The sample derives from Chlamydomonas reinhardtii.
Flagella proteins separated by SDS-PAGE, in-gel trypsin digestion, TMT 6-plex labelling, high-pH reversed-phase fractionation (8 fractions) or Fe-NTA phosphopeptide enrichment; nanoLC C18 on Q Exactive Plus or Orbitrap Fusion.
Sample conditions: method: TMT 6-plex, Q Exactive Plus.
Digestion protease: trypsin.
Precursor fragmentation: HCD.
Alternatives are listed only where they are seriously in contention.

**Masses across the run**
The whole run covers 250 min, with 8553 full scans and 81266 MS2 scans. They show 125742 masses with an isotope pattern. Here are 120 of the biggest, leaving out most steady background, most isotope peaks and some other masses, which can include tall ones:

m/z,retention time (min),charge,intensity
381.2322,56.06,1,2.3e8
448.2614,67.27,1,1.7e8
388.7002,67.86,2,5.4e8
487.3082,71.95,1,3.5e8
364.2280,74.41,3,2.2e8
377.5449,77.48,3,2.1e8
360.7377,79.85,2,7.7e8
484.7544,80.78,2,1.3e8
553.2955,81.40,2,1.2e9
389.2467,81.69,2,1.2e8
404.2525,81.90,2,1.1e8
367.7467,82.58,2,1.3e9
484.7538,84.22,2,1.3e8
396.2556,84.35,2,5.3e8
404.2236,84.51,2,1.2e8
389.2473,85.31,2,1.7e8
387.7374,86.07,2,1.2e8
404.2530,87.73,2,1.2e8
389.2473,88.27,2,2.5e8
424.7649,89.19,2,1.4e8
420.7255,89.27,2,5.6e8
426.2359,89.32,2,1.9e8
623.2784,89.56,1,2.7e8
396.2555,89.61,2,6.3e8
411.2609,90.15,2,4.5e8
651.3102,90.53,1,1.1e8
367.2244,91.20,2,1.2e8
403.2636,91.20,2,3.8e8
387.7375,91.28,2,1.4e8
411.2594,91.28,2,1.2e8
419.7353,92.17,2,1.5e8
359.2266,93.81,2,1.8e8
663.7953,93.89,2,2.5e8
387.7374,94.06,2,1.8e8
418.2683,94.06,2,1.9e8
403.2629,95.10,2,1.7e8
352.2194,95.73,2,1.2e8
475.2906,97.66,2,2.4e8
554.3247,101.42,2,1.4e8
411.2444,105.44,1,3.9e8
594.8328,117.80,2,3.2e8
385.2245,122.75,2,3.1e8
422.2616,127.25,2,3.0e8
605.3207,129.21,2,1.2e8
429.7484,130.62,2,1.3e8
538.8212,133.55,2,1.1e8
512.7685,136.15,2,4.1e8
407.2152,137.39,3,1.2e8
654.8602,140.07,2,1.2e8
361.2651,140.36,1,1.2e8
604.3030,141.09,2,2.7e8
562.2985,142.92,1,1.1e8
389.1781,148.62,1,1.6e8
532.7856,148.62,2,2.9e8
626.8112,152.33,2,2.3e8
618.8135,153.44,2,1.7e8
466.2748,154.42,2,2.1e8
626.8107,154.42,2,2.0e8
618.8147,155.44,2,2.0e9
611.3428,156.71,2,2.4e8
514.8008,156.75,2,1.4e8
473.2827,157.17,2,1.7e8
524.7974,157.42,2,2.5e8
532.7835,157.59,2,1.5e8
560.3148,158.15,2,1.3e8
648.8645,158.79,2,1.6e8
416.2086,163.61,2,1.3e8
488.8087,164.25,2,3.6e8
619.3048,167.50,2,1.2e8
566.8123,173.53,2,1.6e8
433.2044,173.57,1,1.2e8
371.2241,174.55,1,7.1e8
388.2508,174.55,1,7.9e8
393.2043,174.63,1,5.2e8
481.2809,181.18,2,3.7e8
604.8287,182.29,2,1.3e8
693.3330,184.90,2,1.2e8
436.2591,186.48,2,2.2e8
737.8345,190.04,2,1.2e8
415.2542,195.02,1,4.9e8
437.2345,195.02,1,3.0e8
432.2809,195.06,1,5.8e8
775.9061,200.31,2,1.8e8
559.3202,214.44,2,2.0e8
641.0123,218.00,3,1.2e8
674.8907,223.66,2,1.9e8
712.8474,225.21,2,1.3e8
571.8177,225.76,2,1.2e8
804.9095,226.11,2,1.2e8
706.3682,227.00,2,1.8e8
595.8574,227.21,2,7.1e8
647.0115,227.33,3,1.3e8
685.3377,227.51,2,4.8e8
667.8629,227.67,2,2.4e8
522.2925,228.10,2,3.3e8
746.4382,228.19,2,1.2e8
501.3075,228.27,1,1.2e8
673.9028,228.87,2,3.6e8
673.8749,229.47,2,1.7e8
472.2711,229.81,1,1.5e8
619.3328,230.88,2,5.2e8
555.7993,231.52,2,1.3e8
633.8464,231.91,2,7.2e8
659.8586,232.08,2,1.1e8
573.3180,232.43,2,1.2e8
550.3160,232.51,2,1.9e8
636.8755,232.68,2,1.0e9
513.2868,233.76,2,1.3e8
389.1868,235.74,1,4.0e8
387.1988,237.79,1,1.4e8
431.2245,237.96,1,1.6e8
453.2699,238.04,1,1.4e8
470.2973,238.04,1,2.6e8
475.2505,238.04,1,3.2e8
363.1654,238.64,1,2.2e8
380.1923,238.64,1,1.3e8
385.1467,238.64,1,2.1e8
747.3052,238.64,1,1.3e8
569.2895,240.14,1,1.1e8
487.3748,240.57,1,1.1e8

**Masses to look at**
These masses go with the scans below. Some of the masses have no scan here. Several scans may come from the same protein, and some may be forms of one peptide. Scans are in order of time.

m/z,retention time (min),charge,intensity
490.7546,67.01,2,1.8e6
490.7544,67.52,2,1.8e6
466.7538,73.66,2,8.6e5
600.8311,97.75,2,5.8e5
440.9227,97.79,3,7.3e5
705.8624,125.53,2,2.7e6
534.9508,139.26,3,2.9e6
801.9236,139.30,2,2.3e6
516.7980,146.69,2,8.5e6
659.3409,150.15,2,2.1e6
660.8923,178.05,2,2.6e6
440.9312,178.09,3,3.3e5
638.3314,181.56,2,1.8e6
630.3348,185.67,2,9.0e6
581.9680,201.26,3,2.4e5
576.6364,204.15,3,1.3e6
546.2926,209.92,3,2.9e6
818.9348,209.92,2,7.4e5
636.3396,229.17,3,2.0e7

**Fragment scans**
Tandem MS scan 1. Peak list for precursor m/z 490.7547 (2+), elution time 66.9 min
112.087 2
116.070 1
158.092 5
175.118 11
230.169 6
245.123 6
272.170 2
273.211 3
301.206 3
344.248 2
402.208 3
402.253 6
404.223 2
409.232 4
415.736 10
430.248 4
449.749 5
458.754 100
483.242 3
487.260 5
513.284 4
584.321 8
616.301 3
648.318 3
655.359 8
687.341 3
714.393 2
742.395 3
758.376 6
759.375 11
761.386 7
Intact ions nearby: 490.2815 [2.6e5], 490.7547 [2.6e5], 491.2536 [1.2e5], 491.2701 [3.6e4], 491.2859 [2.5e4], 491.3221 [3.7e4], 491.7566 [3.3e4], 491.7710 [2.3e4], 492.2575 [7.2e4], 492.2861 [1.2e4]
Ion assignments:
175.12: y1
404.22: y4
301.21: b1
430.25: b2
648.32: b4
158.09: y1-NH3
245.12: y2-NH3
487.26: y5-CH4SO
616.30: y6-CH4SO
513.28: b3-CH4SO
584.32: b4-CH4SO
655.36: b5-CH4SO
742.40: b6-CH4SO
273.21: a1
402.25: a2
458.75: prec-CH4SO++
112.09: imm. R-NH3
230.17: cleaved tag
Peptide: (+229.16)-AEM(+15.99)AASR
Match confidence: 99%
Other possibilities: none close
Source protein: adenylate kinase (CHLRE_12g519950v5, A0A2K3D425)

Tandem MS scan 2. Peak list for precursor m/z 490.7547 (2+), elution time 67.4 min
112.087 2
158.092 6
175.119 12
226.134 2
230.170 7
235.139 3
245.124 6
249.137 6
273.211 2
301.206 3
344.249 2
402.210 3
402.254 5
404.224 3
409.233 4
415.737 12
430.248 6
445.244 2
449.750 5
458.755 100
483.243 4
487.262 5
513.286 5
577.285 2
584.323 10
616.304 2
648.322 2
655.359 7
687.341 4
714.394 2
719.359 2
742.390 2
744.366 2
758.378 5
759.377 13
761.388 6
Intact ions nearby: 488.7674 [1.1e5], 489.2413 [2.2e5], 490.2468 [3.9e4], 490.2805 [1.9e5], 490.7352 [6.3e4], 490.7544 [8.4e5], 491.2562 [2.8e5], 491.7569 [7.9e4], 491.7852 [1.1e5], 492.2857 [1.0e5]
Same precursor as scan 1. Shared peaks include scan 1's b1, b2, b4, y1 and y4.
Ion assignments:
175.12: y1
404.22: y4
301.21: b1
430.25: b2
577.29: b3
648.32: b4
719.36: b5
158.09: y1-NH3
245.12: y2-NH3
487.26: y5-CH4SO
616.30: y6-CH4SO
513.29: b3-CH4SO
584.32: b4-CH4SO
655.36: b5-CH4SO
742.39: b6-CH4SO
273.21: a1
402.25: a2
458.76: prec-CH4SO++
112.09: imm. R-NH3
230.17: cleaved tag
Peptide: (+229.16)-AEM(+15.99)AASR
Match confidence: 99%
Other possibilities: none close
Source protein: adenylate kinase (CHLRE_12g519950v5, A0A2K3D425)

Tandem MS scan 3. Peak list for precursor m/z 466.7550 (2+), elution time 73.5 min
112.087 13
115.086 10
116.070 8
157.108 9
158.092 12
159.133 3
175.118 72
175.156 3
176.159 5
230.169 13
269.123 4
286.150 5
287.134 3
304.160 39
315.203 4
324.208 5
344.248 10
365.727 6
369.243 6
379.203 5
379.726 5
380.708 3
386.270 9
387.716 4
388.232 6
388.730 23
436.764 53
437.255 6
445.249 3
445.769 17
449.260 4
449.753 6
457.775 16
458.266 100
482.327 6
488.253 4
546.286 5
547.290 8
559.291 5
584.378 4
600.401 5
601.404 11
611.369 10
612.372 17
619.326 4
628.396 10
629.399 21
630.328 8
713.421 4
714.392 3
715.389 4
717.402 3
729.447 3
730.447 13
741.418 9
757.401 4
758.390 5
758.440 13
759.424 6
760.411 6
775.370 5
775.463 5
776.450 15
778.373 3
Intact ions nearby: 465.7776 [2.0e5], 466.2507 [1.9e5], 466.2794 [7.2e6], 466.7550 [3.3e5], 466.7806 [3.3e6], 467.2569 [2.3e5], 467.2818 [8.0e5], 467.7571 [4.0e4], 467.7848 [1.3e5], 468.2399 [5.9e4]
Ion assignments:
175.12: y1
445.25: y5
488.25: b2
559.29: b3
630.33: b4
758.39: b6
157.11: y1-H2O
158.09: y1-NH3
286.15: y3-NH3
112.09: imm. R-NH3
230.17: cleaved tag
Peptide: (+229.16)-EEAAAGR
Match confidence: 40%
Other possibilities: none close
Source protein: adenylate kinase (CHLRE_12g519950v5, A0A2K3D425), if the peptide is right

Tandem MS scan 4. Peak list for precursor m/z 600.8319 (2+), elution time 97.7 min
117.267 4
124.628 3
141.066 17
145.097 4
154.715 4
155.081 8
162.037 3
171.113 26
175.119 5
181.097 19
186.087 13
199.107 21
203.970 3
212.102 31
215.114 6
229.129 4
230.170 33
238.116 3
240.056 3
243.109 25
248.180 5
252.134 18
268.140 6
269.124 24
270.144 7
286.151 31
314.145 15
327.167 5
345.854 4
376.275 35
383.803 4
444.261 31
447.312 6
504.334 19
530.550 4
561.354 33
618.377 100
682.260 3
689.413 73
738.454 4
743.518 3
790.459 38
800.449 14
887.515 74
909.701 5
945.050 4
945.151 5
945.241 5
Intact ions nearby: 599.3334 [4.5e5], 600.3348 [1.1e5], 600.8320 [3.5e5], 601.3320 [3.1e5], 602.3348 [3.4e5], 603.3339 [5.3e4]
Ion assignments:
376.28: y1
447.31: y2
504.33: y3
561.35: y4
618.38: y5
689.41: y6
790.46: y7
887.52: y8
444.26: y8++
186.09: b3
243.11: b4
314.15: b5
215.11: a4
286.15: a5
171.11: int(PT-CO)
181.10: int(PT-H2O)
199.11: int(PT)
252.13: int(APT-H2O)
270.14: int(APT)
327.17: int(GAPT)
230.17: cleaved tag
Peptide: GGAGAPTAGGGAK(+229.16)
Match confidence: 99%
Other possibilities: none close
Source protein: adenylate kinase (CHLRE_12g519950v5, A0A2K3D425)

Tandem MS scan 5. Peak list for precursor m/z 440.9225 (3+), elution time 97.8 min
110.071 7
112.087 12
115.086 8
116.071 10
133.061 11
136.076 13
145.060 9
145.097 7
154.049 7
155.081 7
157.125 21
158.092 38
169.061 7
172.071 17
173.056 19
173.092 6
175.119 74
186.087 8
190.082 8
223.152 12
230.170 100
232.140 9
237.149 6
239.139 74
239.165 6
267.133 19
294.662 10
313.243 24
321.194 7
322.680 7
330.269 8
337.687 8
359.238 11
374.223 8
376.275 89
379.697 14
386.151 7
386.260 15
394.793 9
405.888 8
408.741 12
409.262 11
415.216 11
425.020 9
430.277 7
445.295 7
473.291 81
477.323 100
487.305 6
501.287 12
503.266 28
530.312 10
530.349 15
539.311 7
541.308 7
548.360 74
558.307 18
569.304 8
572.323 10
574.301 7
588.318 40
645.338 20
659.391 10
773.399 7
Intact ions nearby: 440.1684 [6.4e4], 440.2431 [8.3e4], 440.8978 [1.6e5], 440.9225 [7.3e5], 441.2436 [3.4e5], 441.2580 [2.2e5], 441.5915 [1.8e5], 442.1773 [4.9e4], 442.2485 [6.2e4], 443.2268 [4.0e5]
Ion assignments:
376.28: y1
477.32: y2
239.17: y2++
548.36: y3
473.29: b2
237.15: b2++
588.32: b3
294.66: b3++
645.34: b4
773.40: b5
530.35: y3-H2O
659.39: y4-NH3
445.30: a2
530.31: int(K(+229.16)DG)
230.17: cleaved tag
Peptide: DK(+229.16)DGQATK(+229.16)
Match confidence: 98%
Other possibilities: none close
Source protein: adenylate kinase (CHLRE_12g519950v5, A0A2K3D425)

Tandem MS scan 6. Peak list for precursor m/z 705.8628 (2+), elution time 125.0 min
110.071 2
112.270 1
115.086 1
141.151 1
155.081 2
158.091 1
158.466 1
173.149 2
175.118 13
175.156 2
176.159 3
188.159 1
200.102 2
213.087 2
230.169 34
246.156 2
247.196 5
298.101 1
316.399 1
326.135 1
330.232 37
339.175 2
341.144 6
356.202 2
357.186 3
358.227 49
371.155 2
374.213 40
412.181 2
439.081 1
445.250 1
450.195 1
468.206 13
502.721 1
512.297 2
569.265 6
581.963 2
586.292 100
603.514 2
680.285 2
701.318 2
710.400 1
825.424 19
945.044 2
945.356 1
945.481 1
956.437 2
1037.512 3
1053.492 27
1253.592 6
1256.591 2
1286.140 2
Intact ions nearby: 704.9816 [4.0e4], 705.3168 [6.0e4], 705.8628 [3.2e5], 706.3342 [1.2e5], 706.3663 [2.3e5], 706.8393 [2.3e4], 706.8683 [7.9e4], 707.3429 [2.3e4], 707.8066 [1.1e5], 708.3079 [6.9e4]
Ion assignments:
175.12: y1
246.16: y2
374.21: y3
586.29: y5
701.32: y6
956.44: y9
1053.49: y10
358.23: b1
512.30: b3
710.40: b5
825.42: b6
1037.51: b8
158.09: y1-NH3
356.20: y3-H2O
357.19: y3-NH3
569.27: y5-NH3
330.23: a1
155.08: int(PG)
200.10: int(QA)
213.09: int(DP)
341.14: int(PDQ)
371.16: int(GPTD)
412.18: int(PDQA)
468.21: int(PGPTD)
230.17: cleaved tag
Peptide: (+229.16)-QPGPTDPDQAR
Match confidence: 99%
Other possibilities: none close
Source protein: adenylate kinase (CHLRE_12g519950v5, A0A2K3D425)

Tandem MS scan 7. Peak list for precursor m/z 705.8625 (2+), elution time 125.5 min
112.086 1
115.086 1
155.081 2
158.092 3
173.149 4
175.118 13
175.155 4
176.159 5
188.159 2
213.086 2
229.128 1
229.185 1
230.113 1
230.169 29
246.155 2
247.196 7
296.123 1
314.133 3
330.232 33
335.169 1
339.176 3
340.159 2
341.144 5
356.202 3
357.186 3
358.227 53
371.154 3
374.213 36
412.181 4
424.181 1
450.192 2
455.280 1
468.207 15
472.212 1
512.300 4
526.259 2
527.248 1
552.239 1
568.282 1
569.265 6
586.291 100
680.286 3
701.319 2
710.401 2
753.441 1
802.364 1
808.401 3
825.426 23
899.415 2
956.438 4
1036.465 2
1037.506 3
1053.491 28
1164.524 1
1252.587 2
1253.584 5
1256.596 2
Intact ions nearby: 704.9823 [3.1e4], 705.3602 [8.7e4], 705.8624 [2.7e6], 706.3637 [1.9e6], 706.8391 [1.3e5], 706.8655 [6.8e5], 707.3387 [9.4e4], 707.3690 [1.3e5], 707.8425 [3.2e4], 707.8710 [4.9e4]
Same precursor as scan 6. The peaks in common include scan 6's b8, y1, y2, y3, y5, y6, y9 and y10.
Ion assignments:
175.12: y1
246.16: y2
374.21: y3
586.29: y5
701.32: y6
802.36: y7
899.42: y8
956.44: y9
1053.49: y10
527.25: y10++
358.23: b1
455.28: b2
512.30: b3
710.40: b5
825.43: b6
1037.51: b8
158.09: y1-NH3
229.13: y2-NH3
356.20: y3-H2O
357.19: y3-NH3
472.21: y4-NH3
568.28: y5-H2O
569.27: y5-NH3
1036.47: y10-NH3
808.40: b6-NH3
330.23: a1
155.08: int(PG)
213.09: int(DP)
296.12: int(PTD-H2O)
314.13: int(PTD)
341.14: int(PDQ)
371.15: int(GPTD)
412.18: int(PDQA)
468.21: int(PGPTD)
112.09: imm. R-NH3
230.17: cleaved tag
Peptide: (+229.16)-QPGPTDPDQAR
Match confidence: 99%
Other possibilities: none close
Source protein: adenylate kinase (CHLRE_12g519950v5, A0A2K3D425)

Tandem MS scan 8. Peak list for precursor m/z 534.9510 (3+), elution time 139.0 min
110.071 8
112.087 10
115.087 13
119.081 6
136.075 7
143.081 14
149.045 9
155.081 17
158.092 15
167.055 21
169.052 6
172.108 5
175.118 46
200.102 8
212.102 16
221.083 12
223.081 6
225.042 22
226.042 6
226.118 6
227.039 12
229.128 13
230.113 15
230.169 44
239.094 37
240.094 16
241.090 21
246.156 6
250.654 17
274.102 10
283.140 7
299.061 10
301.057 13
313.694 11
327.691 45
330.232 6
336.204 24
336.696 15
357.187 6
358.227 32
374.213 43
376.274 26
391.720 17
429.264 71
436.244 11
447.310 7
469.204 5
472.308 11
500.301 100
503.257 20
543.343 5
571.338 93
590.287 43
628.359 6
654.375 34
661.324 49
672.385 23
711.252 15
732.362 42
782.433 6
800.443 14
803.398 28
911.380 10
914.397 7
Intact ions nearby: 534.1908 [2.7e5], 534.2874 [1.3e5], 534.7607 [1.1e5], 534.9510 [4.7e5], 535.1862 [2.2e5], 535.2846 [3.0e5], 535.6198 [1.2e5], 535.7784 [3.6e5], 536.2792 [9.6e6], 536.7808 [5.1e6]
Ion assignments:
175.12: y1
246.16: y2
374.21: y4
503.26: y5
590.29: y6
661.32: y7
732.36: y8
803.40: y9
358.23: b1
429.26: b2
500.30: b3
571.34: b4
672.39: b5
800.44: b6
158.09: y1-NH3
229.13: y2-NH3
357.19: y4-NH3
654.38: b5-H2O
782.43: b6-H2O
330.23: a1
472.31: a3
543.34: a4
115.09: int(AA-CO)
143.08: int(AA)
172.11: int(QA-CO)
200.10: int(QA)
212.10: int(TQ-H2O)
230.11: int(TQ)
274.10: int(SEG)
112.09: imm. R-NH3
230.17: cleaved tag
Peptide: (+229.16)-QAAATQAAASEGAAR
Match confidence: 99%
Other possibilities: none close
Source protein: adenylate kinase (CHLRE_12g519950v5, A0A2K3D425)

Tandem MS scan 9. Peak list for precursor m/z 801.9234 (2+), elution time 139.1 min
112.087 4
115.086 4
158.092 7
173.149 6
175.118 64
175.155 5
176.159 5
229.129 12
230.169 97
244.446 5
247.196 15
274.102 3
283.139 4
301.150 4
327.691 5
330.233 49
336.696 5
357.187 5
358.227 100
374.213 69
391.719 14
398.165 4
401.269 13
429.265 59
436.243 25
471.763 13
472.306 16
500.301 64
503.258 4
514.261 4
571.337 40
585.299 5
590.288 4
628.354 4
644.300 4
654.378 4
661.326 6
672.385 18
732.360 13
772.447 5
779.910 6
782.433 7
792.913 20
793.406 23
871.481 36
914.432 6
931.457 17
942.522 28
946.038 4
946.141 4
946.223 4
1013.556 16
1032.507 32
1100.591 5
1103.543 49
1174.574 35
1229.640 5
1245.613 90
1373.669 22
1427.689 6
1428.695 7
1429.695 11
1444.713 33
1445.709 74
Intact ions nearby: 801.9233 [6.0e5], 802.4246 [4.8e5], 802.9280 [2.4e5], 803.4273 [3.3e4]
The same neutral mass as scan 8, at another charge and at about the same time. Recurring here: scan 8's b4, b5, y1, y4, y5, y6, y7 and y8.
Ion assignments:
175.12: y1
374.21: y4
503.26: y5
590.29: y6
661.33: y7
732.36: y8
931.46: y10
1032.51: y11
1103.54: y12
1174.57: y13
1245.61: y14
358.23: b1
429.27: b2
500.30: b3
571.34: b4
672.39: b5
871.48: b7
942.52: b8
1013.56: b9
1100.59: b10
1229.64: b11
158.09: y1-NH3
229.13: y2-NH3
357.19: y4-NH3
644.30: y7-NH3
914.43: y10-NH3
654.38: b5-H2O
782.43: b6-H2O
330.23: a1
401.27: a2
472.31: a3
792.91: prec-H2O++
793.41: prec-NH3++
274.10: int(SEG)
283.14: int(ATQ-H2O)
301.15: int(ATQ)
112.09: imm. R-NH3
230.17: cleaved tag
Peptide: (+229.16)-QAAATQAAASEGAAR
Match confidence: 99%
Other possibilities: none close
Source protein: adenylate kinase (CHLRE_12g519950v5, A0A2K3D425)

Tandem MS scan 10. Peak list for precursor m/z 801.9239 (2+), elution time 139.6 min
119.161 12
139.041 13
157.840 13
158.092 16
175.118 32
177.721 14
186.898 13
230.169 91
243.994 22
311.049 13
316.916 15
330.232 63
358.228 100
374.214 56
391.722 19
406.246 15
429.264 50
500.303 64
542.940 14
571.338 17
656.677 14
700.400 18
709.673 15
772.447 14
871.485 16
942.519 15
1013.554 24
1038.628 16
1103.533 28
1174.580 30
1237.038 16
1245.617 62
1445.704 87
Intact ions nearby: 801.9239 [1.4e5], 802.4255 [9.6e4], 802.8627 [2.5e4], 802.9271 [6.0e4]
Same precursor as scan 9. Shared peaks include that scan's b7, b8, b9, y1, y4, y12, y13 and y14.
Ion assignments:
175.12: y1
374.21: y4
1103.53: y12
1174.58: y13
1245.62: y14
358.23: b1
429.26: b2
500.30: b3
571.34: b4
871.49: b7
942.52: b8
1013.55: b9
158.09: y1-NH3
330.23: a1
230.17: cleaved tag
Peptide: (+229.16)-QAAATQAAASEGAAR
Match confidence: 99%
Other possibilities: none close
Source protein: adenylate kinase (CHLRE_12g519950v5, A0A2K3D425)

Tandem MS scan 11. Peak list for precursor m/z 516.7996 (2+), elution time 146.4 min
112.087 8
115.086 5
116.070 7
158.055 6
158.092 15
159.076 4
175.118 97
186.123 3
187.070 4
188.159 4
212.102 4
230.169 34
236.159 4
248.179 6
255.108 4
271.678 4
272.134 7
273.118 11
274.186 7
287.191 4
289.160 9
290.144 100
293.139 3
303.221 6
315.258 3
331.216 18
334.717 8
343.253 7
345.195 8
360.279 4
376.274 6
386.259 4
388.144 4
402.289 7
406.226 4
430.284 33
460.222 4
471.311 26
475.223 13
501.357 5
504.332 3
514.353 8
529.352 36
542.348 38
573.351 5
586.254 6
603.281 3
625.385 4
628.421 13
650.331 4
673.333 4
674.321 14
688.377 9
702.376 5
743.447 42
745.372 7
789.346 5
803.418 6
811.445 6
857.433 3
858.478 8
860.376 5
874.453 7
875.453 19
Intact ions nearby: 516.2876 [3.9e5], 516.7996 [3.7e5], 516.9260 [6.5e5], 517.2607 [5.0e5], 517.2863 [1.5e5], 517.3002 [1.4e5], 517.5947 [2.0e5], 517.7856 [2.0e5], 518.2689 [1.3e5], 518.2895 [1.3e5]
Ion assignments:
175.12: y1
290.14: y2
702.38: y6
331.22: b1
430.28: b2
529.35: b3
628.42: b4
743.45: b5
858.48: b6
158.09: y1-NH3
272.13: y2-H2O
273.12: y2-NH3
388.14: y3-NH3
303.22: a1
402.29: a2
501.36: a3
112.09: imm. R-NH3
230.17: cleaved tag
Peptide: (+229.16)-TVVVDDR
Match confidence: 99%
Other possibilities: none close
Source protein: adenylate kinase (CHLRE_12g519950v5, A0A2K3D425)
Looks chimeric with: (+229.16)-LQAM(+15.99)ADAQGENR, 3+, precursor 516.93. Ions: y2 289.16, b2 471.31, y4 475.22, b3 542.35, y5 603.28, y6 674.32, y7 789.35

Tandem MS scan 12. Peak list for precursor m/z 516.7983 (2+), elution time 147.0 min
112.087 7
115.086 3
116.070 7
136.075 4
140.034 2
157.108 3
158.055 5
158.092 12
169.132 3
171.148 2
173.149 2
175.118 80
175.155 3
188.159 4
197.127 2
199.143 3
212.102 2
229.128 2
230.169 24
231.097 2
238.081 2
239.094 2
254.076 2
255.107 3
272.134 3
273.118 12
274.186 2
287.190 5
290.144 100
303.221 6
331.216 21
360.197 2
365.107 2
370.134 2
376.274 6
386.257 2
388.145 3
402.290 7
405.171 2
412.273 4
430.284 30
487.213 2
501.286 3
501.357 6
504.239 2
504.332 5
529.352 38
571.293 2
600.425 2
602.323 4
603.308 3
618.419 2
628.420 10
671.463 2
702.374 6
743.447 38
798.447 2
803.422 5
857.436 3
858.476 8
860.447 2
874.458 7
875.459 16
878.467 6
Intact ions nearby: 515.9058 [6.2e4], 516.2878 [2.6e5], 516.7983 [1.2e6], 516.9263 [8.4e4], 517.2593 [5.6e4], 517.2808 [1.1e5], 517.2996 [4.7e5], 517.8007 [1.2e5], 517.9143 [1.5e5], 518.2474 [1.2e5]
Same precursor as scan 11. Recurring here: that scan's b2, b3, b4, b5, b6, y1, y2 and y6.
Ion assignments:
175.12: y1
290.14: y2
405.17: y3
504.24: y4
603.31: y5
702.37: y6
331.22: b1
430.28: b2
529.35: b3
628.42: b4
743.45: b5
858.48: b6
157.11: y1-H2O
158.09: y1-NH3
272.13: y2-H2O
273.12: y2-NH3
388.15: y3-NH3
487.21: y4-NH3
412.27: b2-H2O
303.22: a1
402.29: a2
501.36: a3
600.43: a4
171.15: int(VV-CO)
199.14: int(VV)
112.09: imm. R-NH3
230.17: cleaved tag
Peptide: (+229.16)-TVVVDDR
Match confidence: 99%
Other possibilities: none close
Source protein: adenylate kinase (CHLRE_12g519950v5, A0A2K3D425)

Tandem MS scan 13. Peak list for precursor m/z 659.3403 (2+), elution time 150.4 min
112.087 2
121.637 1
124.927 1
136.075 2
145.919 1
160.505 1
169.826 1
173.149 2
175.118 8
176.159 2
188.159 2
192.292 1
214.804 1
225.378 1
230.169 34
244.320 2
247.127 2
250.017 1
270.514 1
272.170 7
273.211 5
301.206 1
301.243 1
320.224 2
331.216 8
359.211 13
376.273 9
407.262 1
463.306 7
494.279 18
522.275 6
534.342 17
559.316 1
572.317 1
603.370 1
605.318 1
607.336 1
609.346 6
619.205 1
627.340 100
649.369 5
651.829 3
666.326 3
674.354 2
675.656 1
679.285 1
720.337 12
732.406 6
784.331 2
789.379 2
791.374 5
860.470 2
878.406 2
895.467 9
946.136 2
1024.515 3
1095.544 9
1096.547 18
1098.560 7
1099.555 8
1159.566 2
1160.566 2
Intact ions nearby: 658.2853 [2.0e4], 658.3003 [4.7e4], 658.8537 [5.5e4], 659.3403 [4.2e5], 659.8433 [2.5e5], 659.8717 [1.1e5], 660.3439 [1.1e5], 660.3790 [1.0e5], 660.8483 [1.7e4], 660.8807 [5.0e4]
Ion assignments:
376.27: y1
463.31: y2
534.34: y3
649.37: y4
359.21: b1
522.28: b2
784.33: b4
732.41: y5-CH4SO
895.47: y6-CH4SO
720.34: b4-CH4SO
791.37: b5-CH4SO
878.41: b6-CH4SO
331.22: a1
494.28: a2
627.34: prec-CH4SO++
136.08: imm. Y
230.17: cleaved tag
Peptide: (+229.16)-EYM(+15.99)DASK(+229.16)
Match confidence: 90%
Other possibilities: none close
Source protein: adenylate kinase (CHLRE_12g519950v5, A0A2K3D425)

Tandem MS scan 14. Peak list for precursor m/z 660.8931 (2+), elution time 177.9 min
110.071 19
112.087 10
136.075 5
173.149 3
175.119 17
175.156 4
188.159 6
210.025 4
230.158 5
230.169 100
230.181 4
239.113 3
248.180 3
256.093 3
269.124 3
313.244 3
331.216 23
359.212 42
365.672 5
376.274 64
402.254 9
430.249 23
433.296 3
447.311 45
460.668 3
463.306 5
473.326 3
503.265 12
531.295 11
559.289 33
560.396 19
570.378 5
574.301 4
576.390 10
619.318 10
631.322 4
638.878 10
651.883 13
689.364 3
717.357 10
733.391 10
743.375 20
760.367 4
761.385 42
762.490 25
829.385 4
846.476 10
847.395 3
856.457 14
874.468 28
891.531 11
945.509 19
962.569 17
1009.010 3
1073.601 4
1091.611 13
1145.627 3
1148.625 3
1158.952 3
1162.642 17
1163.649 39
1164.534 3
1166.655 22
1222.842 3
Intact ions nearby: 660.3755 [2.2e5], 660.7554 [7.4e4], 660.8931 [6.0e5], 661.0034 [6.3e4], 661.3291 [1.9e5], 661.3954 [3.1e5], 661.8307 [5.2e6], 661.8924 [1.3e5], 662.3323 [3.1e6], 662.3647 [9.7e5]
Ion assignments:
376.27: y1
447.31: y2
560.40: y3
762.49: y5
891.53: y6
962.57: y7
359.21: b1
430.25: b2
559.29: b3
761.39: b5
874.47: b6
945.51: b7
743.38: b5-H2O
856.46: b6-H2O
331.22: a1
402.25: a2
531.30: a3
733.39: a5
846.48: a6
651.88: prec-H2O++
230.17: cleaved tag
Peptide: (+229.16)-EAETTIAK(+229.16)
Match confidence: 99%
Other possibilities: none close
Source protein: adenylate kinase (CHLRE_12g519950v5, A0A2K3D425)

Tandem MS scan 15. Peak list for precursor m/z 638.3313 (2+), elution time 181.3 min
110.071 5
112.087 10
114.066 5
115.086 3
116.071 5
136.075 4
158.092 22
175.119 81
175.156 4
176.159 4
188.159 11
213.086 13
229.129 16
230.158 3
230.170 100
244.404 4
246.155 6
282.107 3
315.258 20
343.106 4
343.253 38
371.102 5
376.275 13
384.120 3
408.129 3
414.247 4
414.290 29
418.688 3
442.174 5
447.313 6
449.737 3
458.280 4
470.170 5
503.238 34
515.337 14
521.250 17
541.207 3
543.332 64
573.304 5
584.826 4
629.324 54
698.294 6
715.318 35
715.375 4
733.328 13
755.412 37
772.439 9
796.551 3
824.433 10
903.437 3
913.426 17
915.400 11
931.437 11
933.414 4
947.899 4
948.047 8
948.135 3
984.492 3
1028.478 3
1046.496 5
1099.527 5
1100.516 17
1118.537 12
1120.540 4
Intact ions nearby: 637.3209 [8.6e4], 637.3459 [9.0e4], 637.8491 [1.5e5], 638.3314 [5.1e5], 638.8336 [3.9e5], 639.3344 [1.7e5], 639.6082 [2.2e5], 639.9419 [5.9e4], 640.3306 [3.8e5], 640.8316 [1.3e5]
Ion assignments: -
Peptide: unidentified

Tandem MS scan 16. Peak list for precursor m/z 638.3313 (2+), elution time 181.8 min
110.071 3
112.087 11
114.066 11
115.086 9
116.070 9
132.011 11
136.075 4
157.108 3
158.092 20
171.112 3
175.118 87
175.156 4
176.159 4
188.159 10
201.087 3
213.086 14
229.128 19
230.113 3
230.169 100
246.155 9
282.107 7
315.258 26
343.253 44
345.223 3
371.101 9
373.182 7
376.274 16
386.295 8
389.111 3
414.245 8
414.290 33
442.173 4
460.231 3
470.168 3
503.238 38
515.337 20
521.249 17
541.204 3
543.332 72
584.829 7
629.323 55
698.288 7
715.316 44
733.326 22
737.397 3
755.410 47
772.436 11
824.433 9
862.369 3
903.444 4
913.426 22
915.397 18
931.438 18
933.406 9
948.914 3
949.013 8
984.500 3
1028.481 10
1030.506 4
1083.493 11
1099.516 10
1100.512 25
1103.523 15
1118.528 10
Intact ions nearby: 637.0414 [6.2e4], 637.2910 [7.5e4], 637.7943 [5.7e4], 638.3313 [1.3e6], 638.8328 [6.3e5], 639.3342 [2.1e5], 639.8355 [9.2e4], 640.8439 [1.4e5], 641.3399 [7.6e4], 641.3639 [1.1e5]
Ion assignments: -
Peptide: unassigned

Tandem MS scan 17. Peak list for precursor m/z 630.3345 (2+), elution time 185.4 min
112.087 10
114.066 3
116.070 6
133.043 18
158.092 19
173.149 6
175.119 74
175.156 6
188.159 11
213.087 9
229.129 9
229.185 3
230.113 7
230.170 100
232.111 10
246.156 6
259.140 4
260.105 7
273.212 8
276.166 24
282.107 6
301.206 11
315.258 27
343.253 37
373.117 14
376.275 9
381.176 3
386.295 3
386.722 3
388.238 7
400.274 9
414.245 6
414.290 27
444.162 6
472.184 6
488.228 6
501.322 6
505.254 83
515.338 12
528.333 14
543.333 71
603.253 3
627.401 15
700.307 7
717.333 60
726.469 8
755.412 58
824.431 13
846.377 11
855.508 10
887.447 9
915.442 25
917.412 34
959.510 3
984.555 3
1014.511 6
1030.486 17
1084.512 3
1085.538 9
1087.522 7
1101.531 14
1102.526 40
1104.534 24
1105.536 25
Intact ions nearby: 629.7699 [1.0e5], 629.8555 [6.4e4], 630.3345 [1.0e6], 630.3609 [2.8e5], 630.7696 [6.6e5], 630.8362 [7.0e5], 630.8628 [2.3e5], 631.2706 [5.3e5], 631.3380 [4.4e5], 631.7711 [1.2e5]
Ion assignments:
175.12: y1
246.16: y2
505.25: y4
717.33: y6
846.38: y7
917.41: y8
343.25: b1
414.29: b2
543.33: b3
755.41: b5
915.44: b6
1014.51: b7
1085.54: b8
158.09: y1-NH3
229.13: y2-NH3
488.23: y4-NH3
603.25: y5-NH3
700.31: y6-NH3
315.26: a1
386.30: a2
515.34: a3
887.45: a6
213.09: int(PD)
232.11: int(C(+57.02)V-CO)
260.11: int(C(+57.02)V)
373.12: int(PDC(+57.02))
472.18: int(PDC(+57.02)V)
112.09: imm. R-NH3
133.04: imm. C(cam)
230.17: cleaved tag
Peptide: (+229.16)-LAEPDC(+57.02)VAR
Match confidence: 99%
Other possibilities: none close
Source protein: adenylate kinase (CHLRE_12g519950v5, A0A2K3D425)

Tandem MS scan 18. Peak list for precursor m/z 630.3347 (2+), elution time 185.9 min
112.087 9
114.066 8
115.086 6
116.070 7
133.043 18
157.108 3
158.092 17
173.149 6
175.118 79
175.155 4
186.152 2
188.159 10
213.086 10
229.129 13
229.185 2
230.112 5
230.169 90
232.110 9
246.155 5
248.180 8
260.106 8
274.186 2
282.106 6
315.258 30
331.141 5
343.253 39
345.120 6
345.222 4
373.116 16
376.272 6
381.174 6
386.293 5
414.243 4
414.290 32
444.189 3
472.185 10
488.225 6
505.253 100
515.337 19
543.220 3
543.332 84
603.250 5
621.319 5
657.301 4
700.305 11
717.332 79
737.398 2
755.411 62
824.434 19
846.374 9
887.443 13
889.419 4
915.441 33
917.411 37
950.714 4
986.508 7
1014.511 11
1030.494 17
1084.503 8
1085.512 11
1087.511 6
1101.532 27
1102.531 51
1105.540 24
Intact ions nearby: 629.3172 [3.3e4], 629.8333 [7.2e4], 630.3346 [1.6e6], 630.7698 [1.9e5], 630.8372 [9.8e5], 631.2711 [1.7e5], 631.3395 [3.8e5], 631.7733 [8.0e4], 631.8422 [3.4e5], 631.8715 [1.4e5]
The same precursor as scan 17. The peaks in common include that scan's b6, b7, y1, y2, y4, y6, y7 and y8.
Ion assignments:
175.12: y1
246.16: y2
345.22: y3
505.25: y4
717.33: y6
846.37: y7
917.41: y8
343.25: b1
414.29: b2
543.33: b3
755.41: b5
915.44: b6
1014.51: b7
157.11: y1-H2O
158.09: y1-NH3
229.13: y2-NH3
488.23: y4-NH3
603.25: y5-NH3
700.31: y6-NH3
737.40: b5-H2O
315.26: a1
386.29: a2
515.34: a3
887.44: a6
986.51: a7
213.09: int(PD)
232.11: int(C(+57.02)V-CO)
260.11: int(C(+57.02)V)
331.14: int(C(+57.02)VA)
373.12: int(PDC(+57.02))
472.19: int(PDC(+57.02)V)
543.22: int(PDC(+57.02)VA)
112.09: imm. R-NH3
133.04: imm. C(cam)
230.17: cleaved tag
Peptide: (+229.16)-LAEPDC(+57.02)VAR
Match confidence: 99%
Other possibilities: none close
Source protein: adenylate kinase (CHLRE_12g519950v5, A0A2K3D425)

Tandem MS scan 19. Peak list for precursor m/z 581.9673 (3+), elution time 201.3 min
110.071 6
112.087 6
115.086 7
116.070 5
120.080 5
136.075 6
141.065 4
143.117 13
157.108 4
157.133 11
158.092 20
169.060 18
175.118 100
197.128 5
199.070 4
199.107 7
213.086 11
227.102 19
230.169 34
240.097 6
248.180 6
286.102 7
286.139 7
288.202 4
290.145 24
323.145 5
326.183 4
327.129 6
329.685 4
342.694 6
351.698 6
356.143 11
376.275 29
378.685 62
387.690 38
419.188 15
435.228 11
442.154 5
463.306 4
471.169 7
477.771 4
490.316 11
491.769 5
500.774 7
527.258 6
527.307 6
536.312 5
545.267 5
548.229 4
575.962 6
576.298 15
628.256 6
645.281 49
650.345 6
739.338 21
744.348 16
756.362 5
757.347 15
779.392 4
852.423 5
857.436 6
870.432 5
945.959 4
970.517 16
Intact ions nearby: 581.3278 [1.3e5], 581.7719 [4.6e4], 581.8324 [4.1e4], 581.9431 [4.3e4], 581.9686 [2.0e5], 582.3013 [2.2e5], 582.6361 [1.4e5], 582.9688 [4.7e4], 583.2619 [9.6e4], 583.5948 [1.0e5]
Ion assignments:
175.12: y1
290.15: y2
419.19: y3
548.23: y4
645.28: y5
323.15: y5++
744.35: y6
857.44: y7
970.52: y8
387.69: b4++
500.77: b6++
157.11: y1-H2O
158.09: y1-NH3
628.26: y5-NH3
756.36: b4-H2O
757.35: b4-NH3
378.69: b4-H2O++
870.43: b5-NH3
435.23: b5-H2O++
491.77: b6-H2O++
575.96: prec-H2O+++
197.13: int(VP)
199.11: int(PE-CO)
227.10: int(PE)
356.14: int(PEE)
471.17: int(PEED)
112.09: imm. R-NH3
230.17: cleaved tag
Peptide: (+229.16)-C(+57.02)RP(+15.99)DIIVPEEDR
Match confidence: 50%
Other possibilities: none close
Source protein: adenylate kinase (CHLRE_12g519950v5, A0A2K3D425), if the peptide is right

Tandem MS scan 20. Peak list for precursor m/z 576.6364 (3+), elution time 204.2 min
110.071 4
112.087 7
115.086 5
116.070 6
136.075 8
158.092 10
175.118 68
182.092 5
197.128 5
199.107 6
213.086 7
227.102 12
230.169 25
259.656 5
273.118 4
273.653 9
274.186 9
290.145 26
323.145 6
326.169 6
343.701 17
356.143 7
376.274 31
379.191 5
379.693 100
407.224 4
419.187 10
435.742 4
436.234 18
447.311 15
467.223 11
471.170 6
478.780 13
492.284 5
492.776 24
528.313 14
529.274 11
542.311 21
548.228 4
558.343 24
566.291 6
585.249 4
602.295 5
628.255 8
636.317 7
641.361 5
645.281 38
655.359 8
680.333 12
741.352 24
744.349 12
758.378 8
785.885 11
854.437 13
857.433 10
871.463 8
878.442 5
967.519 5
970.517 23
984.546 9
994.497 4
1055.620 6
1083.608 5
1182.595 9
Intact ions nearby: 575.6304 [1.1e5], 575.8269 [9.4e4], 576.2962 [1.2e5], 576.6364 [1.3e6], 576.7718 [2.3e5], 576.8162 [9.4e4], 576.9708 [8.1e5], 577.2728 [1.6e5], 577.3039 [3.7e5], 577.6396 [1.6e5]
Ion assignments:
175.12: y1
290.15: y2
419.19: y3
548.23: y4
645.28: y5
323.15: y5++
744.35: y6
857.43: y7
970.52: y8
1182.60: y10
273.65: b2++
758.38: b4
379.69: b4++
871.46: b5
436.23: b5++
984.55: b6
492.78: b6++
1083.61: b7
542.31: b7++
655.36: b9++
158.09: y1-NH3
273.12: y2-NH3
628.26: y5-NH3
529.27: b2-NH3
741.35: b4-NH3
854.44: b5-NH3
967.52: b6-NH3
1055.62: a7
197.13: int(VP)
199.11: int(PE-CO)
213.09: int(PD)
227.10: int(PE)
326.17: int(PDI)
356.14: int(PEE)
471.17: int(PEED)
112.09: imm. R-NH3
230.17: cleaved tag
Peptide: (+229.16)-C(+57.02)RPDIIVPEEDR
Match confidence: 99%
Other possibilities: none close
Source protein: adenylate kinase (CHLRE_12g519950v5, A0A2K3D425)

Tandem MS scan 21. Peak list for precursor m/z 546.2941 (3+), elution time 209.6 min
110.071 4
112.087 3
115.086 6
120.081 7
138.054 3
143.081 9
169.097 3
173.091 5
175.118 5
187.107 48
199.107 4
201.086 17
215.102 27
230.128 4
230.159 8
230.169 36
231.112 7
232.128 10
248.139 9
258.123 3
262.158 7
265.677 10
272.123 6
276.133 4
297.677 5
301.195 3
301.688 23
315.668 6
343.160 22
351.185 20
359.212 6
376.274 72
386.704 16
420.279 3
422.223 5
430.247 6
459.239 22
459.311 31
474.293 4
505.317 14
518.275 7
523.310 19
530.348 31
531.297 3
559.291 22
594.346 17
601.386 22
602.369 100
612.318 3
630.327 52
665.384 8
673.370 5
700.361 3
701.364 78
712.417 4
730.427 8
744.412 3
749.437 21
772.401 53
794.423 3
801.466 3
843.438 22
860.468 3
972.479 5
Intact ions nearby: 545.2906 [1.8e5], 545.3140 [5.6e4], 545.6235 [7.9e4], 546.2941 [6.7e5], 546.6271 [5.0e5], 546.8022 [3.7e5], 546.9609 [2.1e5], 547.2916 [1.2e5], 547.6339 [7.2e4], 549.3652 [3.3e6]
Ion assignments:
376.27: y1
523.31: y2
262.16: y2++
594.35: y3
297.68: y3++
665.38: y4
794.42: y5
359.21: b1
430.25: b2
559.29: b3
630.33: b4
701.36: b5
772.40: b6
843.44: b7
972.48: b8
459.31: y2-CH4SO
230.16: y2-CH4SO++
530.35: y3-CH4SO
265.68: y3-CH4SO++
601.39: y4-CH4SO
730.43: y5-CH4SO
801.47: y6-CH4SO
612.32: b4-H2O
531.30: a3
673.37: a5
272.12: int(AEA)
343.16: int(AEAA)
230.17: cleaved tag
Peptide: (+229.16)-EAEAAAAEAAM(+15.99)K(+229.16)
Match confidence: 99%
Other possibilities: none close
Source protein: adenylate kinase (CHLRE_12g519950v5, A0A2K3D425)

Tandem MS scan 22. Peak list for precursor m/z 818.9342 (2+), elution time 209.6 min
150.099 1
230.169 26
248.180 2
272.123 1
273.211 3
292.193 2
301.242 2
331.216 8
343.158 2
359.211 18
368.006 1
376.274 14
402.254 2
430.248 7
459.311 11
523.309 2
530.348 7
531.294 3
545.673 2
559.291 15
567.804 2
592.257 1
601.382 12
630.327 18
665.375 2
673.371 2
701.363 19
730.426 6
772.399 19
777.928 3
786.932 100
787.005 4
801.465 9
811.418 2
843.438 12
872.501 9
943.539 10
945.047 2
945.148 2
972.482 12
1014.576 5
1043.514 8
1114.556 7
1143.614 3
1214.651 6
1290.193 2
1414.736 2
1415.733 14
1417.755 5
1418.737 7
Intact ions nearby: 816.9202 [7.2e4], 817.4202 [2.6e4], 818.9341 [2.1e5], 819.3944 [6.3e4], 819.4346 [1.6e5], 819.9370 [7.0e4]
Same neutral mass as scan 21, at another charge and at about the same time. The peaks in common include scan 21's b3, b4, b5, b6, b7, b8, y1 and y2.
Ion assignments:
376.27: y1
523.31: y2
359.21: b1
430.25: b2
559.29: b3
630.33: b4
701.36: b5
772.40: b6
843.44: b7
972.48: b8
1043.51: b9
1114.56: b10
459.31: y2-CH4SO
530.35: y3-CH4SO
601.38: y4-CH4SO
730.43: y5-CH4SO
801.47: y6-CH4SO
872.50: y7-CH4SO
943.54: y8-CH4SO
1014.58: y9-CH4SO
1143.61: y10-CH4SO
1214.65: y11-CH4SO
331.22: a1
402.25: a2
531.29: a3
673.37: a5
786.93: prec-CH4SO++
272.12: int(AEA)
343.16: int(AEAA)
230.17: cleaved tag
Peptide: (+229.16)-EAEAAAAEAAM(+15.99)K(+229.16)
Match confidence: 99%
Other possibilities: none close
Source protein: adenylate kinase (CHLRE_12g519950v5, A0A2K3D425)

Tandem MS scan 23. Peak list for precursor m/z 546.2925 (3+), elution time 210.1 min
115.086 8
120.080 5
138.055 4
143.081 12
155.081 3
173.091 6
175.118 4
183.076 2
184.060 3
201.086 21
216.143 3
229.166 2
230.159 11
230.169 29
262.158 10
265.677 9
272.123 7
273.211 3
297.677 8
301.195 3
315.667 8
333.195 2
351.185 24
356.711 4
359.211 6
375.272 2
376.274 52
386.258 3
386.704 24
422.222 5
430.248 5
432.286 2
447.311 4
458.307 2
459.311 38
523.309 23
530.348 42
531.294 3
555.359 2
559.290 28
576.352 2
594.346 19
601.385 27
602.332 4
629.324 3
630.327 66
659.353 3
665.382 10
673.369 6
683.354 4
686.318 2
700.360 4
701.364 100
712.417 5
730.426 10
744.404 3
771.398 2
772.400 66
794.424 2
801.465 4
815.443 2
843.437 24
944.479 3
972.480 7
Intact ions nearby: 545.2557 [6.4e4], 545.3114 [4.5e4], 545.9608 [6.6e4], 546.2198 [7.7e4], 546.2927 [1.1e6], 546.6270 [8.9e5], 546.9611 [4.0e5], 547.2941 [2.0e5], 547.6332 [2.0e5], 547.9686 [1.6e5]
Same neutral mass as scan 22, in a different charge state and at about the same time. Recurring here: that scan's b3, b4, b5, b6, b7, b8, y1 and y2.
Ion assignments:
376.27: y1
523.31: y2
262.16: y2++
594.35: y3
297.68: y3++
665.38: y4
333.20: y4++
794.42: y5
359.21: b1
430.25: b2
559.29: b3
630.33: b4
701.36: b5
772.40: b6
843.44: b7
972.48: b8
459.31: y2-CH4SO
230.16: y2-CH4SO++
530.35: y3-CH4SO
265.68: y3-CH4SO++
601.39: y4-CH4SO
301.20: y4-CH4SO++
730.43: y5-CH4SO
801.47: y6-CH4SO
683.35: b5-H2O
531.29: a3
602.33: a4
673.37: a5
744.40: a6
815.44: a7
944.48: a8
115.09: int(AA-CO)
143.08: int(AA)
173.09: int(AE-CO)
183.08: int(AE-H2O)
201.09: int(AE)
272.12: int(AEA)
230.17: cleaved tag
Peptide: (+229.16)-EAEAAAAEAAM(+15.99)K(+229.16)
Match confidence: 99%
Other possibilities: none close
Source protein: adenylate kinase (CHLRE_12g519950v5, A0A2K3D425)

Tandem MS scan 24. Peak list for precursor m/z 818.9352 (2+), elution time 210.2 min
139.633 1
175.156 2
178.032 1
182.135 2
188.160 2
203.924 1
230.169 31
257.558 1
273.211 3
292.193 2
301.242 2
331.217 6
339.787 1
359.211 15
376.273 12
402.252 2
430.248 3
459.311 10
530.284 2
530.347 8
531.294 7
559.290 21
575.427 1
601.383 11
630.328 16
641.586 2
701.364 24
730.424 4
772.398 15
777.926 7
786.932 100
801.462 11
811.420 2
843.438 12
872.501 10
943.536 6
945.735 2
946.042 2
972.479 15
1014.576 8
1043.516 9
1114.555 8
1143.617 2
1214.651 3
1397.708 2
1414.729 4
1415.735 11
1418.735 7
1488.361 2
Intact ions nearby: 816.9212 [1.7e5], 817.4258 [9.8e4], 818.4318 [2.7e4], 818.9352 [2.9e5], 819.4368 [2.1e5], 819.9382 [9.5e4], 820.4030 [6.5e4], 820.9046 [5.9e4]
The same neutral mass as scan 23, at another charge and at about the same time. Shared peaks include that scan's b2, b3, b4, b5, b6, b7, b8 and y1.
Ion assignments:
376.27: y1
359.21: b1
430.25: b2
559.29: b3
630.33: b4
701.36: b5
772.40: b6
843.44: b7
972.48: b8
1043.52: b9
1114.56: b10
459.31: y2-CH4SO
530.35: y3-CH4SO
601.38: y4-CH4SO
730.42: y5-CH4SO
801.46: y6-CH4SO
872.50: y7-CH4SO
943.54: y8-CH4SO
1014.58: y9-CH4SO
1143.62: y10-CH4SO
1214.65: y11-CH4SO
331.22: a1
402.25: a2
531.29: a3
786.93: prec-CH4SO++
230.17: cleaved tag
Peptide: (+229.16)-EAEAAAAEAAM(+15.99)K(+229.16)
Match confidence: 99%
Other possibilities: none close
Source protein: adenylate kinase (CHLRE_12g519950v5, A0A2K3D425)

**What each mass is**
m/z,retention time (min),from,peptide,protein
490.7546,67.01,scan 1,(+229.16)-AEM(+15.99)AASR,adenylate kinase (A0A2K3D425)
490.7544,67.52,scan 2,(+229.16)-AEM(+15.99)AASR,adenylate kinase (A0A2K3D425)
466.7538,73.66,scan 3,(+229.16)-EEAAAGR (only a guess),"adenylate kinase (A0A2K3D425), if the peptide is right"
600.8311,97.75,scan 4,GGAGAPTAGGGAK(+229.16),adenylate kinase (A0A2K3D425)
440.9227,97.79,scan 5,DK(+229.16)DGQATK(+229.16),adenylate kinase (A0A2K3D425)
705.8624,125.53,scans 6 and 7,(+229.16)-QPGPTDPDQAR,adenylate kinase (A0A2K3D425)
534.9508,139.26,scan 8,(+229.16)-QAAATQAAASEGAAR,adenylate kinase (A0A2K3D425)
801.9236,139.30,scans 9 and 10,(+229.16)-QAAATQAAASEGAAR,adenylate kinase (A0A2K3D425)
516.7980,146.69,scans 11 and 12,(+229.16)-TVVVDDR,adenylate kinase (A0A2K3D425)
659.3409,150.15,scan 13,(+229.16)-EYM(+15.99)DASK(+229.16),adenylate kinase (A0A2K3D425)
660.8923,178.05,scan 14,(+229.16)-EAETTIAK(+229.16),adenylate kinase (A0A2K3D425)
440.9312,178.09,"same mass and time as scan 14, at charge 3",(+229.16)-EAETTIAK(+229.16),adenylate kinase (A0A2K3D425)
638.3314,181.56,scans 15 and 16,not assigned,-
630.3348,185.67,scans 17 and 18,(+229.16)-LAEPDC(+57.02)VAR,adenylate kinase (A0A2K3D425)
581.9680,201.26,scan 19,(+229.16)-C(+57.02)RP(+15.99)DIIVPEEDR (only a guess),"adenylate kinase (A0A2K3D425), if the peptide is right"
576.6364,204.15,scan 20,(+229.16)-C(+57.02)RPDIIVPEEDR,adenylate kinase (A0A2K3D425)
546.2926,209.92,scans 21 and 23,(+229.16)-EAEAAAAEAAM(+15.99)K(+229.16),adenylate kinase (A0A2K3D425)
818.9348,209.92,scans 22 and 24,(+229.16)-EAEAAAAEAAM(+15.99)K(+229.16),adenylate kinase (A0A2K3D425)
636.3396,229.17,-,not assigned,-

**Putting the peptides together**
- Scans 1, 2, 4, 5, 6, 7, 8, 9, 10, 11, 12, 13, 14, 17, 18, 20, 21, 22, 23 and 24: 11 peptides of adenylate kinase (CHLRE_12g519950v5, A0A2K3D425). These scans cover residues 163-170, 188-194, 446-453, 766-777, 925-936, 1051-1061, 1173-1179, 1289-1295, 1310-1318, 2339-2351 and 2438-2452 of its 2540 residues. Scans 3 and 19 may belong here too.